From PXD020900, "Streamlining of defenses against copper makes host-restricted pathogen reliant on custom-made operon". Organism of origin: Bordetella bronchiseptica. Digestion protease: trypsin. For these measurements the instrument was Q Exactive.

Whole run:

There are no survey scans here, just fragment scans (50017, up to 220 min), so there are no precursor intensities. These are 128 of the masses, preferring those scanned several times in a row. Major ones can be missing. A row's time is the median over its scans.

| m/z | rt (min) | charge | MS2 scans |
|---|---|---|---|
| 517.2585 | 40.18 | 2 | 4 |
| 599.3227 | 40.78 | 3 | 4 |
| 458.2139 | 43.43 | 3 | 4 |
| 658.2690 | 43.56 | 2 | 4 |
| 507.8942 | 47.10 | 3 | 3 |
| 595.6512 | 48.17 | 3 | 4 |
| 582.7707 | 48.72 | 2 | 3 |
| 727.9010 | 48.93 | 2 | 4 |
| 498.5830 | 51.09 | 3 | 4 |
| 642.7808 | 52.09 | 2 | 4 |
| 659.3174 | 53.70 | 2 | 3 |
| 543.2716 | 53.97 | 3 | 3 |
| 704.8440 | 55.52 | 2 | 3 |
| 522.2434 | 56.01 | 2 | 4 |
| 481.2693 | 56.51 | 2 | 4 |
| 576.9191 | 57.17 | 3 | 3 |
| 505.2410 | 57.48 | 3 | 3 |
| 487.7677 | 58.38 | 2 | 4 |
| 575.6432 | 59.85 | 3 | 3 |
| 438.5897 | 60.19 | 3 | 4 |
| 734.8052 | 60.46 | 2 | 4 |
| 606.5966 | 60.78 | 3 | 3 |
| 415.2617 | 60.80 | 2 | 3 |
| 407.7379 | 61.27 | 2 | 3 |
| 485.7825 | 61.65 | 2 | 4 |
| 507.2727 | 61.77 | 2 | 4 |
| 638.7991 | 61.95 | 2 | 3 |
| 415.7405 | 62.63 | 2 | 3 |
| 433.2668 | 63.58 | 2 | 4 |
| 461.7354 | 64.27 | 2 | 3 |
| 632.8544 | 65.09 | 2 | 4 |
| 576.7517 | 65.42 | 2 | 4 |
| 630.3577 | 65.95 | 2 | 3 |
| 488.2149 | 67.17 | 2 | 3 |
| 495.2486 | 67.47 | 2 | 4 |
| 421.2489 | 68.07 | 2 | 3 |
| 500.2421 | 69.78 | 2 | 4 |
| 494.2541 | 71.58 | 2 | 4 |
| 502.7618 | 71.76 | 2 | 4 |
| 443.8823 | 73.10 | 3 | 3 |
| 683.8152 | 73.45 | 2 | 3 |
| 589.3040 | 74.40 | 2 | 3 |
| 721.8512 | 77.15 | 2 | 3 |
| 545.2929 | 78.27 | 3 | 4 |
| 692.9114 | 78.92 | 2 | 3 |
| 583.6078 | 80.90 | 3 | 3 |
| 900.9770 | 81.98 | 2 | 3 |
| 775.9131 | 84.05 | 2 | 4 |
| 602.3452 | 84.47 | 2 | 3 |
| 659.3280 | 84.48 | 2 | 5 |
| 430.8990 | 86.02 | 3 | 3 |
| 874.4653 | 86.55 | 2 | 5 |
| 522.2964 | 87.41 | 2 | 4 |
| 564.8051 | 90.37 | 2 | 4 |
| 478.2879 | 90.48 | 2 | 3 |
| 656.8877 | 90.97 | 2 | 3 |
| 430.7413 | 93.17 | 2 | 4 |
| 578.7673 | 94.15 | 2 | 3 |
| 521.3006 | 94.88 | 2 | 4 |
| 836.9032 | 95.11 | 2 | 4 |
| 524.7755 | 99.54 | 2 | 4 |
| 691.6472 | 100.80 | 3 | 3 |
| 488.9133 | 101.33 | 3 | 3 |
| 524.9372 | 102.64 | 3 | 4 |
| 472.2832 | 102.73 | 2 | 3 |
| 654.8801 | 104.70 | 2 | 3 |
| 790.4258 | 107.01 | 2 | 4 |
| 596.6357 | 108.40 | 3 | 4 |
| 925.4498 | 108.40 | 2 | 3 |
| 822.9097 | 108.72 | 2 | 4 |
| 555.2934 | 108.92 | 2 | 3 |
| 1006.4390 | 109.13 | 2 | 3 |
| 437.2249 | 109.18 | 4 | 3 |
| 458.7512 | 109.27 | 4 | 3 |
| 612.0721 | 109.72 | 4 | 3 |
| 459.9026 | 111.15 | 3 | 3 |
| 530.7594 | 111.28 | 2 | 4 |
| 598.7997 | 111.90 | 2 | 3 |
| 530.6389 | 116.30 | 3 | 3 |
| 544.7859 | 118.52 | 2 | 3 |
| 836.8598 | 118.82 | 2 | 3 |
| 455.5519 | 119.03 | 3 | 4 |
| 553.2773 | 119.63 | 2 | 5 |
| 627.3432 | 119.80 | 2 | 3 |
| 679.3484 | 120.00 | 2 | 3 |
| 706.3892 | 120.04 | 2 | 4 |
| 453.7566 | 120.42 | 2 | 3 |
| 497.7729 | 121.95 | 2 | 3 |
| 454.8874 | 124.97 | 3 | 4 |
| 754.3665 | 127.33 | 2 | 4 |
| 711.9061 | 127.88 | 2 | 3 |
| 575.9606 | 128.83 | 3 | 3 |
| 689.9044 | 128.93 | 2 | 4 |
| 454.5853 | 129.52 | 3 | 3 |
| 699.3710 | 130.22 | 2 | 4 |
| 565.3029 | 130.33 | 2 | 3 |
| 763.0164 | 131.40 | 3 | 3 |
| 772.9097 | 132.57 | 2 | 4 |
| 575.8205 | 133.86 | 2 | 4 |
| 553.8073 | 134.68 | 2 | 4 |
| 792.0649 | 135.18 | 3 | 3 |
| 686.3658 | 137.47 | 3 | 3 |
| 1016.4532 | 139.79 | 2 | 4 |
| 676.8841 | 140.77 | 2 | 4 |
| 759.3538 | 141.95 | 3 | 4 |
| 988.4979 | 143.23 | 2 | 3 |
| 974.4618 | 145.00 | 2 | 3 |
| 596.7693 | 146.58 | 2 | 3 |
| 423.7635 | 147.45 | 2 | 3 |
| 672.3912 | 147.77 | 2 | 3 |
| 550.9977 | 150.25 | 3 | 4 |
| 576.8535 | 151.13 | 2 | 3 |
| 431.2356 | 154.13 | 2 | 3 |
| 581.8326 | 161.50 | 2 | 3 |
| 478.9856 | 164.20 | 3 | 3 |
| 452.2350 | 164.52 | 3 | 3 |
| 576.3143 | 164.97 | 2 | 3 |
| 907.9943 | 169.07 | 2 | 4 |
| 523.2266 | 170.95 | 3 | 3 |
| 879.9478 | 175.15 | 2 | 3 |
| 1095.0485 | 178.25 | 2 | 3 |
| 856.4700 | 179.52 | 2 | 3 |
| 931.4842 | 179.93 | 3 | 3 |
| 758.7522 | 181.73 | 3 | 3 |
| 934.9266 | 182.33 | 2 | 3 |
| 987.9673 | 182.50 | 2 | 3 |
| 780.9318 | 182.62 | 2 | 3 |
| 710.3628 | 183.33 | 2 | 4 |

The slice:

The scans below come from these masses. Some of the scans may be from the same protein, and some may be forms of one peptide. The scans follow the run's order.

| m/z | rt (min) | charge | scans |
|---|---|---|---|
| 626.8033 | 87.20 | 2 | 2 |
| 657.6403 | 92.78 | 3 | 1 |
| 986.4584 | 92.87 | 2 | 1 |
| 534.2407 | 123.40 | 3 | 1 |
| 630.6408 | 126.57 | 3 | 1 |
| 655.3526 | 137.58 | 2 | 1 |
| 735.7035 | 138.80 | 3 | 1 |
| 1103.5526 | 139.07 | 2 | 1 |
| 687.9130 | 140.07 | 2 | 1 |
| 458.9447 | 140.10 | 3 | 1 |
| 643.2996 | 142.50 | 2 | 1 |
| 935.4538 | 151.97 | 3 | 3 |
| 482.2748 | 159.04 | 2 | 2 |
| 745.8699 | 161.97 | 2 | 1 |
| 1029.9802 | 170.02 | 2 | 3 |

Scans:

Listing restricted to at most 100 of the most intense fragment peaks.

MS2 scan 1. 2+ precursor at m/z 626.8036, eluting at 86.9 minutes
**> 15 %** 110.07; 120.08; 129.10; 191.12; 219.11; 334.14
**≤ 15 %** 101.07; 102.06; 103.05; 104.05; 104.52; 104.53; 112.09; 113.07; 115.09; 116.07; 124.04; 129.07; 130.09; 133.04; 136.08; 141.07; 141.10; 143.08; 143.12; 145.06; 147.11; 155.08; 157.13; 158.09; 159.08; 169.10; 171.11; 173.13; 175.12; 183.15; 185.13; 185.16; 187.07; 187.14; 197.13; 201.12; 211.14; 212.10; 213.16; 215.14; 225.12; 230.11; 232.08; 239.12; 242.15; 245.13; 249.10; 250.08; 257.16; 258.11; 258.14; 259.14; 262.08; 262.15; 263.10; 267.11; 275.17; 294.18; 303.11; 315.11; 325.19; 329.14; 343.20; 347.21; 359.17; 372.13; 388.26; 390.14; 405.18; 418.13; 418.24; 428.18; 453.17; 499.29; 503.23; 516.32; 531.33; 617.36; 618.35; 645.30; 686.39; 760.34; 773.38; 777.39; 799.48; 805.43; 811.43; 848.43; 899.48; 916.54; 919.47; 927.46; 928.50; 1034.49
Peptide call: AFDAAC(cam)TQLQK (confident, 99%)
From: RNB-like protein (L490_4218, A0ABR4RIZ3)
Ion assignments: y1 = 147.11, y2 = 275.17, y3 = 388.26, y4 = 516.32, y5 = 617.36, y6 = 777.39, y7 = 848.43, y8 = 919.47, y9 = 1034.49, b2 = 219.11, b3 = 334.14, b4 = 405.18, y1-H2O = 129.10, y1-NH3 = 130.09, y2-H2O = 257.16, y2-NH3 = 258.14, y4-NH3 = 499.29, a2 = 191.12, int AA-CO = 115.09, int AA = 143.08, int DA-CO = 159.08, int DA = 187.07, int TQ-H2O = 212.10, int TQ = 230.11, int AC(cam) = 232.08, int QL = 242.15, int DAA = 258.11, int C(cam)T = 262.08, int FD = 263.10, int TQL-H2O = 325.19, int TQL = 343.20, int C(cam)TQ-H2O = 372.13, int C(cam)TQ = 390.14, int C(cam)TQL = 503.23, Imm-Q = 101.07, Imm-F = 120.08, Imm-C(cam) = 133.04

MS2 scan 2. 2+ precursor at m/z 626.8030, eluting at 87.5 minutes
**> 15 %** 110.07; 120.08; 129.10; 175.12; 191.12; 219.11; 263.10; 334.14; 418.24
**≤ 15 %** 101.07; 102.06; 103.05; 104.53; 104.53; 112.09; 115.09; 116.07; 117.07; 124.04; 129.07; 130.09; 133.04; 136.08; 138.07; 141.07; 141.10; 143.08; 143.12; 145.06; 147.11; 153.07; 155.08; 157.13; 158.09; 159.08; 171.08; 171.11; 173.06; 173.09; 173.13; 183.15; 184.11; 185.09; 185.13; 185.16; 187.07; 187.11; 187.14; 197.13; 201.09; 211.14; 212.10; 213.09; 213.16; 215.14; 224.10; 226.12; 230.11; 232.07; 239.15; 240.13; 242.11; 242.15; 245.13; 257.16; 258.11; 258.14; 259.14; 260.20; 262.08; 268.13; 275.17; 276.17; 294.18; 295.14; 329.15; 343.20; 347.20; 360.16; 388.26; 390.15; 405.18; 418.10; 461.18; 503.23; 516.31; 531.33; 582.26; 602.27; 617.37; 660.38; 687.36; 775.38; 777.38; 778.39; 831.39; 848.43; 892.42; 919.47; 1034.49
The same precursor as scan 1. Shared peaks include scan 1's y1, y2, y3, y4, y5, y7, y8 and y9.
Peptide call: AFDAAC(cam)TQLQK (confident, 99%)
From: RNB-like protein (L490_4218, A0ABR4RIZ3)
Ion assignments: y1 = 147.11, y2 = 275.17, y3 = 388.26, y4 = 516.31, y5 = 617.37, y7 = 848.43, y8 = 919.47, y9 = 1034.49, b2 = 219.11, b3 = 334.14, b4 = 405.18, y1-H2O = 129.10, y1-NH3 = 130.09, y2-H2O = 257.16, y2-NH3 = 258.14, a2 = 191.12, int AA-CO = 115.09, int AA = 143.08, int DA-CO = 159.08, int DA = 187.07, int TQ-H2O = 212.10, int TQ = 230.11, int AC(cam) = 232.07, int QL = 242.15, int DAA = 258.11, int C(cam)T = 262.08, int FD = 263.10, int TQL = 343.20, int C(cam)TQ = 390.15, int AC(cam)TQ = 461.18, int C(cam)TQL = 503.23, Imm-Q = 101.07, Imm-F = 120.08, Imm-C(cam) = 133.04

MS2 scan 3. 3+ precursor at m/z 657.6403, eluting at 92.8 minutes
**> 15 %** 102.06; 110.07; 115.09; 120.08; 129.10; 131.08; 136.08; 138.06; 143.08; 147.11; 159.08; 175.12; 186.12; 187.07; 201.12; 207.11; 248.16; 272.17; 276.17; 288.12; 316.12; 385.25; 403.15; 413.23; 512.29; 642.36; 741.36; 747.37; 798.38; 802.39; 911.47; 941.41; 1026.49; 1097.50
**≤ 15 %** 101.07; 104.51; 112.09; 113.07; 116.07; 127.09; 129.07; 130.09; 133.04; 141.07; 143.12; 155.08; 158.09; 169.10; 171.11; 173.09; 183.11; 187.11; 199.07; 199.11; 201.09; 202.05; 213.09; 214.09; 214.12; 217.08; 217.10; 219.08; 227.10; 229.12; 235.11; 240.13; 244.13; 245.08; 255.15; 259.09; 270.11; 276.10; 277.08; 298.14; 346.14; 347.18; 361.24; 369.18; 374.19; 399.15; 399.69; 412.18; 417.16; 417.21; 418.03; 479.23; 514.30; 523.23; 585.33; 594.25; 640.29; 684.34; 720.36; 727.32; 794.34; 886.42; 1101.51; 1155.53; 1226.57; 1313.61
Peptide call: AATGEEVSAEDLGGGDVHTR (confident, 99%)
From: Carboxyl transferase domain protein (L490_4779, A0ABR4RFD9)
Ion assignments: y1 = 175.12, y2 = 276.17, y3 = 413.23, y3^2 = 207.11, y4 = 512.29, y6 = 684.34, y7 = 741.36, y8 = 798.38, y8^2 = 399.69, y9 = 911.47, y10 = 1026.49, y11 = 1155.53, y12 = 1226.57, y13 = 1313.61, b2 = 143.08, b3 = 244.13, y1-NH3 = 158.09, b5-H2O = 412.18, b7-H2O = 640.29, b8-H2O = 727.32, a2 = 115.09, int TGE-H2O = 270.11, int TGE = 288.12, int GEE = 316.12, int SAED = 403.15, int TGEE = 417.16, Imm-E = 102.06, Imm-H = 110.07, Imm-R-NH3 = 112.09
Apparently also in the isolation window: FSEM(ox)C(cam)GAEIPR, 2+, precursor 656.79. Ions: b2 = 235.11, y2 = 272.17, y3 = 385.25, y4 = 514.30, y5 = 585.33, y6 = 642.36, y7 = 802.39

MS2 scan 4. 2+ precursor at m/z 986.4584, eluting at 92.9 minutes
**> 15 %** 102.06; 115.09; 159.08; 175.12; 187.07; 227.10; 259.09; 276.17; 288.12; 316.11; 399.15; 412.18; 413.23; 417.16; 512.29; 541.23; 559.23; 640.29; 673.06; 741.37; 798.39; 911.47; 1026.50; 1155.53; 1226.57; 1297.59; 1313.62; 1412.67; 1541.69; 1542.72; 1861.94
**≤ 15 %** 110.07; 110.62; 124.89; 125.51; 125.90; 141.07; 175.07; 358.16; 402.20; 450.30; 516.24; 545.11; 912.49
Peptide call: AATGEEVSAEDLGGGDVHTR isolated at M+1 (confident, 99%)
From: Carboxyl transferase domain protein (L490_4779, A0ABR4RFD9)
Ion assignments: y1 = 175.12, y2 = 276.17, y3 = 413.23, y4 = 512.29, y7 = 741.37, y8 = 798.39, y9 = 911.47, y10 = 1026.50, y11 = 1155.53, y12 = 1226.57, y13 = 1313.62, y14 = 1412.67, y15 = 1541.69, b6 = 559.23, b5-H2O = 412.18, b6-H2O = 541.23, b7-H2O = 640.29, a2 = 115.09, int TG-H2O = 141.07, int TG = 159.08, int GE = 187.07, int EE = 259.09, int TGE = 288.12, int GEE = 316.11, int TGEE = 417.16, Imm-E = 102.06, Imm-H = 110.07

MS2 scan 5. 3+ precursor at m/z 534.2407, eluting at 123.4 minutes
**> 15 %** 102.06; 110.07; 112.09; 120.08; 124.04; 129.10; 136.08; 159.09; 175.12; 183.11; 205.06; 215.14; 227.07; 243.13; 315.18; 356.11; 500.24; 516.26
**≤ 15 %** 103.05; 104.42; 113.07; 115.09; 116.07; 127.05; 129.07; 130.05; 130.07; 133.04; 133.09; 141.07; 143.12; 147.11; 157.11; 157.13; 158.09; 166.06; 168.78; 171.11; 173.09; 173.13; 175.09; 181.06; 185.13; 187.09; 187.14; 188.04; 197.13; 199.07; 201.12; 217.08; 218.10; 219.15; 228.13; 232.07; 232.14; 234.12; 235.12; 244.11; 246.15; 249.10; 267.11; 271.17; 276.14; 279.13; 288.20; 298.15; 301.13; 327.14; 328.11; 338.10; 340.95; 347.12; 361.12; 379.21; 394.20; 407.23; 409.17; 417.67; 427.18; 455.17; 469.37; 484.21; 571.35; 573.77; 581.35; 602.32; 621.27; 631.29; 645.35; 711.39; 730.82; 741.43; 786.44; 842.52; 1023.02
Peptide call: (pyro)-QDEVFPDRDHFGR (confident, 99%)
From: Carboxyl transferase domain protein (L490_4779, A0ABR4RFD9)
Ion assignments: y1 = 175.12, y2 = 232.14, y3 = 379.21, y4 = 516.26, y5 = 631.29, y6^2 = 394.20, y8^2 = 500.24, y9^2 = 573.77, b2 = 227.07, b3 = 356.11, b4 = 455.17, y1-H2O = 157.11, y1-NH3 = 158.09, b3-H2O = 338.10, a2 = 199.07, a3 = 328.11, a4 = 427.18, int PDRD = 484.21, int PDRDH = 621.27, Imm-E = 102.06, Imm-H = 110.07, Imm-R-NH3 = 112.09, Imm-F = 120.08

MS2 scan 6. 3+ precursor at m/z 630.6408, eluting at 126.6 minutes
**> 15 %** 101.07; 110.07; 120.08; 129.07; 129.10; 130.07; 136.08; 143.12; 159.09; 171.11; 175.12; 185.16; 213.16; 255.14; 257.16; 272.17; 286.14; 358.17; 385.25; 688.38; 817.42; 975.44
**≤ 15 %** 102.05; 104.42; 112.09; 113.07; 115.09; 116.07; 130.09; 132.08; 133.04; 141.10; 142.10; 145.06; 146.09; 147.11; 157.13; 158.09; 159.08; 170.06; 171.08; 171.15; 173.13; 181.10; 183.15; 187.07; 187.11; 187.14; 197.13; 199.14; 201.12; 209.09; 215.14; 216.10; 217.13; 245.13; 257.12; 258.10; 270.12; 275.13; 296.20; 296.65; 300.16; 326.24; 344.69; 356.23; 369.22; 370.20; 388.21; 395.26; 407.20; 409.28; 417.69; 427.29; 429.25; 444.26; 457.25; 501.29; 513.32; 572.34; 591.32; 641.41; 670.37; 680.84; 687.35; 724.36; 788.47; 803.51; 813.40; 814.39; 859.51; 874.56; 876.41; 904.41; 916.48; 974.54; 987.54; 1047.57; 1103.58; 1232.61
Peptide call: GAQWSGAEEDAFKQPIR (confident, 99%)
From: Carboxyl transferase domain protein (L490_4779, A0ABR4RFD9)
Ion assignments: y1 = 175.12, y3 = 385.25, y4 = 513.32, y4^2 = 257.16, y5 = 641.41, y6 = 788.47, y7 = 859.51, y8 = 974.54, y9 = 1103.58, y10 = 1232.61, y12^2 = 680.84, y13^2 = 724.36, b2 = 129.07, b3 = 257.12, y1-NH3 = 158.09, a2 = 101.07, int SGA = 216.10, Imm-E = 102.05, Imm-R-NH3 = 112.09, Imm-F = 120.08, Imm-W = 159.09

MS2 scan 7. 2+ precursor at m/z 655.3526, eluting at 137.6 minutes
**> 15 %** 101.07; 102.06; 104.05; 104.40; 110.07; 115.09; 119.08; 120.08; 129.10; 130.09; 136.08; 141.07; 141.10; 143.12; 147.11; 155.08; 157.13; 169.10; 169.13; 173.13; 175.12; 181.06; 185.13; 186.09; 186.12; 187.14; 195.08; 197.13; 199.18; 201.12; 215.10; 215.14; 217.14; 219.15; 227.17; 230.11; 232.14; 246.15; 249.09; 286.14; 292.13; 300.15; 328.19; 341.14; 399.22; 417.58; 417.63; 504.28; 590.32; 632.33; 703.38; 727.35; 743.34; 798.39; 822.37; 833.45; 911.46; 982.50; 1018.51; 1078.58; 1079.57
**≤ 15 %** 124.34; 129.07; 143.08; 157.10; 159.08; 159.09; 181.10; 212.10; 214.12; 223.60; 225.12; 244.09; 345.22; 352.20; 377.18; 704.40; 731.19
Peptide call: VDIAIAPTC(cam)PPR (confident, 99%)
From: Pyridoxal-phosphate dependent protein (L490_3518, A0ABR4RJW7)
Ion assignments: y1 = 175.12, y6 = 727.35, y7 = 798.39, y8 = 911.46, y9 = 982.50, b2 = 215.10, b3 = 328.19, b4 = 399.22, y3-NH3 = 352.20, y10-NH3 = 1078.58

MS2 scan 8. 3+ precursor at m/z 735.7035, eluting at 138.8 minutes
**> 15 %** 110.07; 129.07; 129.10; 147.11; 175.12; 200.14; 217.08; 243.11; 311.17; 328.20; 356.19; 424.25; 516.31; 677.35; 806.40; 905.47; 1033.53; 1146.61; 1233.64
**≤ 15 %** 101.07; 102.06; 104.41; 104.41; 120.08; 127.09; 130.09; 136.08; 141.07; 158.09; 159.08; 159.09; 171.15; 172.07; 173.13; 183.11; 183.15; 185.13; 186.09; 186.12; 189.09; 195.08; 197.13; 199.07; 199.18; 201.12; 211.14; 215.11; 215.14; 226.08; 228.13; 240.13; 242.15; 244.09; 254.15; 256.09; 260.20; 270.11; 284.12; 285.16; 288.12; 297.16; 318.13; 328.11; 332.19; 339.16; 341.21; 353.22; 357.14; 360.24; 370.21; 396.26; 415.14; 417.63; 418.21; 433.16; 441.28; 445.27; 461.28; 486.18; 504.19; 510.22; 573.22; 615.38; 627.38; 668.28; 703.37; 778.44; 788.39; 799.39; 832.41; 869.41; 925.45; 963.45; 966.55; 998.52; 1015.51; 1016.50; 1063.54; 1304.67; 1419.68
Peptide call: AGNILSETDASLQVESETGKR (confident, 99%)
From: RNB-like protein (L490_4218, A0ABR4RIZ3)
Ion assignments: y1 = 175.12, y3 = 360.24, y4 = 461.28, y6 = 677.35, y7 = 806.40, y8 = 905.47, y9 = 1033.53, y10 = 1146.61, y11 = 1233.64, y12 = 1304.67, y17^2 = 925.45, b2 = 129.07, b3 = 243.11, b4 = 356.19, y1-NH3 = 158.09, y7-H2O = 788.39, y9-H2O = 1015.51, y9-NH3 = 1016.50, b3-NH3 = 226.08, b4-NH3 = 339.16, a2 = 101.07, a3 = 215.11, a4 = 328.20, int AS-H2O = 141.07, int AS = 159.08, int GN = 172.07, int LS-CO = 173.13, int LS-H2O = 183.11, int GK = 186.12, int SE-CO = 189.09, int SE-H2O = 199.07, int NI-CO = 200.14, int LS = 201.12, int SE = 217.08, int NI = 228.13, int LQ = 242.15, int TDA-H2O = 270.11, int GNI = 285.16, int TDA = 288.12, int SET = 318.13, int SETD = 433.16, Imm-E = 102.06

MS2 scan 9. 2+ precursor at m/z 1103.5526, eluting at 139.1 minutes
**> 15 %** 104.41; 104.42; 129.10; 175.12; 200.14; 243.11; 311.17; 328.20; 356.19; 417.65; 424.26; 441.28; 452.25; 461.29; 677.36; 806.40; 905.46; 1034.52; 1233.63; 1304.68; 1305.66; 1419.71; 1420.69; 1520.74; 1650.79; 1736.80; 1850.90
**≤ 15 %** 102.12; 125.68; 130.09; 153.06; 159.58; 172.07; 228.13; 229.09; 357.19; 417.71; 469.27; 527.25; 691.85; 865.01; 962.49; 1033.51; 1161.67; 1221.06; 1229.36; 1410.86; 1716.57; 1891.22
Peptide call: AGNILSETDASLQVESETGKR isolated at M+1 (confident, 99%)
From: RNB-like protein (L490_4218, A0ABR4RIZ3)
Ion assignments: y1 = 175.12, y4 = 461.29, y6 = 677.36, y7 = 806.40, y8 = 905.46, y9 = 1033.51, y11 = 1233.63, y12 = 1304.68, y13 = 1419.71, y14 = 1520.74, y16 = 1736.80, b3 = 243.11, b4 = 356.19, b5 = 469.27, b5-NH3 = 452.25, a4 = 328.20, a5 = 441.28, int GN = 172.07, int NI-CO = 200.14, int NI = 228.13

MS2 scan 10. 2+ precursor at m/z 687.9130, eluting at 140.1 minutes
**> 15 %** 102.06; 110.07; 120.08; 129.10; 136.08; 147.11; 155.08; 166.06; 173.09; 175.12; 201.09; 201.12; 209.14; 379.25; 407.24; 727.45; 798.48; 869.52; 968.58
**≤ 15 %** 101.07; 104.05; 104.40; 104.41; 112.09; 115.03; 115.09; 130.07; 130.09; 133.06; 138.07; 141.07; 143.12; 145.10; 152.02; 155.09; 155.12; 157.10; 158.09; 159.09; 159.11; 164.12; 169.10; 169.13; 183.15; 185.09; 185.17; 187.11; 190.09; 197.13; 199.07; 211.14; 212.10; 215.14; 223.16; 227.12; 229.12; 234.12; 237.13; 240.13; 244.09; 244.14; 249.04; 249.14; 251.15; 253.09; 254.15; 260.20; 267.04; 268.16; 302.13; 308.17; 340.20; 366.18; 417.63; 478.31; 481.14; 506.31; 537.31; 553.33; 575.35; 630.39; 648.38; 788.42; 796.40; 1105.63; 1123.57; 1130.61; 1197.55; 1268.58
Peptide call: VGIHVAAPGLAITR (confident, 99%)
From: RNB-like protein (L490_4218, A0ABR4RIZ3)
Ion assignments: y1 = 175.12, y6 = 630.39, y7 = 727.45, y8 = 798.48, y9 = 869.52, y10 = 968.58, y11^2 = 553.33, b2 = 157.10, b4 = 407.24, b5 = 506.31, b7 = 648.38, y1-NH3 = 158.09, a2 = 129.10, a4 = 379.25, a5 = 478.31, int AAP = 240.13, int PGL = 268.16, int GIH = 308.17, Imm-H = 110.07, Imm-R-NH3 = 112.09

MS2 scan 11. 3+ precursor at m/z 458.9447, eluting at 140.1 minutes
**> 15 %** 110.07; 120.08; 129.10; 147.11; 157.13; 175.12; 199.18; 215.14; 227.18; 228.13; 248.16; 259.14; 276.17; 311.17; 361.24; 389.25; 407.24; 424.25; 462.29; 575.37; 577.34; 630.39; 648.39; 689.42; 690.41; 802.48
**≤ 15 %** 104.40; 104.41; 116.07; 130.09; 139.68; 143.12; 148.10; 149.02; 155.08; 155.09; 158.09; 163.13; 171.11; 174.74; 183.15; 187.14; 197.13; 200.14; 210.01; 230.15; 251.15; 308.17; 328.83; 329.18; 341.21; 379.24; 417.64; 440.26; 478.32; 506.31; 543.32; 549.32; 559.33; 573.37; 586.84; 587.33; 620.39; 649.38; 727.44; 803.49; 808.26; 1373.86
Same neutral mass as scan 10, in a different charge state and at about the same time. The peaks in common include scan 10's b4, b5, b7, y1, y6 and y7.
Peptide call: VGIHVAAPGLAITR (confident, 99%)
From: RNB-like protein (L490_4218, A0ABR4RIZ3)
Ion assignments: y1 = 175.12, y2 = 276.17, y3 = 389.25, y5 = 573.37, y6 = 630.39, y7 = 727.44, b4 = 407.24, b5 = 506.31, b6 = 577.34, b7 = 648.39, y1-NH3 = 158.09, y2-NH3 = 259.14, b6-H2O = 559.33, a2 = 129.10, a4 = 379.24, a7 = 620.39, int GIH = 308.17, Imm-H = 110.07

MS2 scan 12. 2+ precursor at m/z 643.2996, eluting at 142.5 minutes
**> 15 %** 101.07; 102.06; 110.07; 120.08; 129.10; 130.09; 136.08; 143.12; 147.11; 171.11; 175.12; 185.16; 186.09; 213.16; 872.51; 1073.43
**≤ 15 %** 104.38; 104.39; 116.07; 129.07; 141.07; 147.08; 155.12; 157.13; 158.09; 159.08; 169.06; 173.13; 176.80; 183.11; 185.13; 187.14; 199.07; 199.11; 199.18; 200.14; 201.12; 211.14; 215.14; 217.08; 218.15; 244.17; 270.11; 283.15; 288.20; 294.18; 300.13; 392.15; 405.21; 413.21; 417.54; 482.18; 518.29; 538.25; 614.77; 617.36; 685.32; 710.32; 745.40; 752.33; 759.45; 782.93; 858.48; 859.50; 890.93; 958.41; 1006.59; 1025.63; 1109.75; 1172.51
Peptide call: IVDGSEFDEFK (confident, 99%)
From: Carboxyl transferase domain protein (L490_4779, A0ABR4RFD9)
Ion assignments: y1 = 147.11, y2 = 294.18, y4 = 538.25, y5 = 685.32, y8 = 958.41, y9 = 1073.43, y10 = 1172.51, b2 = 213.16, y1-H2O = 129.10, y1-NH3 = 130.09, y3-H2O = 405.21, a2 = 185.16, int EFD = 392.15, Imm-E = 102.06, Imm-F = 120.08

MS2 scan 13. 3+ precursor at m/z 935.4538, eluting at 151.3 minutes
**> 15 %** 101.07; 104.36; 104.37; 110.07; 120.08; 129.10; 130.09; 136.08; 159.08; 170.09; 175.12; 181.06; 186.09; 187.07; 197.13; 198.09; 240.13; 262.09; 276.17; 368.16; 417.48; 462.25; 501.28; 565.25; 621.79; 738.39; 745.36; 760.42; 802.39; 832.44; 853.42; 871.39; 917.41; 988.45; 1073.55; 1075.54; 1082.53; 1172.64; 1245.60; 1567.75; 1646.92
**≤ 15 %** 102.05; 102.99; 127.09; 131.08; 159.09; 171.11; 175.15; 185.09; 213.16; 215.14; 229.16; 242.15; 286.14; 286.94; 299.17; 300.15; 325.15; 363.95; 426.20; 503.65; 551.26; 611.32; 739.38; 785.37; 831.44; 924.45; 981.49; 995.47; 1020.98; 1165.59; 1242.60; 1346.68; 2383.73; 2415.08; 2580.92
Peptide call: no reliable match

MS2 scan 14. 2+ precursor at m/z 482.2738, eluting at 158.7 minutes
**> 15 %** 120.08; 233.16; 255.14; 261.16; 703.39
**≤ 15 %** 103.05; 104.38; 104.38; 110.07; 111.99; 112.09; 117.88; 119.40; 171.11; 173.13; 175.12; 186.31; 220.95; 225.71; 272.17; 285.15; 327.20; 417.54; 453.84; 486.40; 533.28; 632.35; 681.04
Peptide call: FLAVNFPR (confident, 99%)
From: RNB-like protein (L490_4218, A0ABR4RIZ3)
Ion assignments: y1 = 175.12, y2 = 272.17, y4 = 533.28, y5 = 632.35, y6 = 703.39, b2 = 261.16, y2-NH3 = 255.14, a2 = 233.16, int AV = 171.11, int AVN = 285.15, Imm-R-NH3 = 112.09, Imm-F = 120.08

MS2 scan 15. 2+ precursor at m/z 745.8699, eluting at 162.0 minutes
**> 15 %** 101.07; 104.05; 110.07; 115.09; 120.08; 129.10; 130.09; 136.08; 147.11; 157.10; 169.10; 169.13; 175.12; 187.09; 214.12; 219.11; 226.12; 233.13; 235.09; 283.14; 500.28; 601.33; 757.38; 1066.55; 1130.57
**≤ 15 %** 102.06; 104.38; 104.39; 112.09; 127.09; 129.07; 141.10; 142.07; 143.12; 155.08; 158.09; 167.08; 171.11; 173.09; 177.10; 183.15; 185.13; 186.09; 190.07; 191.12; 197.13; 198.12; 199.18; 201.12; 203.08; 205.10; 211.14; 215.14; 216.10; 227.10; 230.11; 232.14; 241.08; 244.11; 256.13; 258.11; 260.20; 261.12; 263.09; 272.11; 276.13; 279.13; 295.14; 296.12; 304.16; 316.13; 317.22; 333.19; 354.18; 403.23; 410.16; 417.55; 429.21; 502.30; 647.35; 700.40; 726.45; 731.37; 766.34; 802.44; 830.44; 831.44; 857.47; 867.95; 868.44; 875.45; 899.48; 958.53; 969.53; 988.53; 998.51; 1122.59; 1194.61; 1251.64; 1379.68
Peptide call: GVGFPAM(ox)DVPSIER (confident, 99%)
From: RNB-like protein (L490_4218, A0ABR4RIZ3)
Ion assignments: y1 = 175.12, y2 = 304.16, y5 = 601.33, y6 = 700.40, b2 = 157.10, b3 = 214.12, y1-NH3 = 158.09, y10-CH4SO = 1066.55, a2 = 129.10, Imm-E = 102.06, Imm-M = 104.05, Imm-R-NH3 = 112.09, Imm-F = 120.08

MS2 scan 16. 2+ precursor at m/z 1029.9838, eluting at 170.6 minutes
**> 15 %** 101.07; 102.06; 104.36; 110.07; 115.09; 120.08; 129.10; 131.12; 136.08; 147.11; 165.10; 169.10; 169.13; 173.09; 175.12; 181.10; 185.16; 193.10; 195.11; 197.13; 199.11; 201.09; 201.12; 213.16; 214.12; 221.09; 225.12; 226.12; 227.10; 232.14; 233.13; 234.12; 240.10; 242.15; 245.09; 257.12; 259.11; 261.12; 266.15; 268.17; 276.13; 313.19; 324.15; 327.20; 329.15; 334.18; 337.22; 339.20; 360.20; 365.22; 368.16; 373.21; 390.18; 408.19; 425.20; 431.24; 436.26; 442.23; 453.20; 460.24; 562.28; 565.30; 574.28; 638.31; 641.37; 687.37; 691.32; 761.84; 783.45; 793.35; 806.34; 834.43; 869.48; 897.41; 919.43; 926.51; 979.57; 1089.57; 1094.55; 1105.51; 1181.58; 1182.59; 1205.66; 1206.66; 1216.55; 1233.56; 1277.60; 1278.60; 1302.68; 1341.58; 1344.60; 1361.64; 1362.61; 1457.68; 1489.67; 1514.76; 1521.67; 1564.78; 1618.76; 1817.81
Peptide call: LQAEQQQQWIDEMAQGR (confident, 99%)
From: RNB-like protein (L490_4218, A0ABR4RIZ3)
Ion assignments: y1 = 175.12, y2 = 232.14, y3 = 360.20, y4 = 431.24, y5 = 562.28, y6 = 691.32, y7 = 806.34, y8 = 919.43, y9 = 1105.51, y10 = 1233.56, y12 = 1489.67, y15 = 1817.81, b2 = 242.15, b3 = 313.19, b4 = 442.23, y10-NH3 = 1216.55, y11-NH3 = 1344.60, b2-NH3 = 225.12, b4-NH3 = 425.20, int AQG = 257.12, int QAE = 329.15, Imm-Q = 101.07, Imm-E = 102.06

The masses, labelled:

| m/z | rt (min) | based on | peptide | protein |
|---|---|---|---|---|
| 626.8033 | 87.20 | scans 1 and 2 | AFDAAC(cam)TQLQK | RNB-like protein (A0ABR4RIZ3) |
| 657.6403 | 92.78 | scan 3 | AATGEEVSAEDLGGGDVHTR | Carboxyl transferase domain protein (A0ABR4RFD9) |
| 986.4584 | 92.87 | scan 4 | AATGEEVSAEDLGGGDVHTR isolated at M+1 | Carboxyl transferase domain protein (A0ABR4RFD9) |
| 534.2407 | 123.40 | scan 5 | (pyro)-QDEVFPDRDHFGR | Carboxyl transferase domain protein (A0ABR4RFD9) |
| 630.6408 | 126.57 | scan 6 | GAQWSGAEEDAFKQPIR | Carboxyl transferase domain protein (A0ABR4RFD9) |
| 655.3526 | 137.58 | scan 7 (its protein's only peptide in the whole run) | VDIAIAPTC(cam)PPR | Pyridoxal-phosphate dependent protein (A0ABR4RJW7) (rests on one peptide) |
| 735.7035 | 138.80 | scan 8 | AGNILSETDASLQVESETGKR | RNB-like protein (A0ABR4RIZ3) |
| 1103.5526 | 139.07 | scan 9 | AGNILSETDASLQVESETGKR isolated at M+1 | RNB-like protein (A0ABR4RIZ3) |
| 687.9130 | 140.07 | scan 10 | VGIHVAAPGLAITR | RNB-like protein (A0ABR4RIZ3) |
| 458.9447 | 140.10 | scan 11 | VGIHVAAPGLAITR | RNB-like protein (A0ABR4RIZ3) |
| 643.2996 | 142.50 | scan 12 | IVDGSEFDEFK | Carboxyl transferase domain protein (A0ABR4RFD9) |
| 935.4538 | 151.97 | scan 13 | unlabelled | - |
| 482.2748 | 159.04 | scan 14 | FLAVNFPR | RNB-like protein (A0ABR4RIZ3) |
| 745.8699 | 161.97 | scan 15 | GVGFPAM(ox)DVPSIER | RNB-like protein (A0ABR4RIZ3) |
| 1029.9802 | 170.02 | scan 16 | LQAEQQQQWIDEMAQGR | RNB-like protein (A0ABR4RIZ3) |

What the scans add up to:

- Scans 1, 2, 8, 9, 10, 11, 14, 15 and 16: 6 peptides of RNB-like protein (L490_4218, A0ABR4RIZ3). These scans cover residues 13-33, 139-155, 180-190, 213-234 and 270-283 of its 627 residues.
- Scans 3, 4, 5, 6 and 12: 4 peptides of Carboxyl transferase domain protein (L490_4779, A0ABR4RFD9). These scans cover residues 153-165, 221-240, 310-320 and 466-482 of its 535 residues.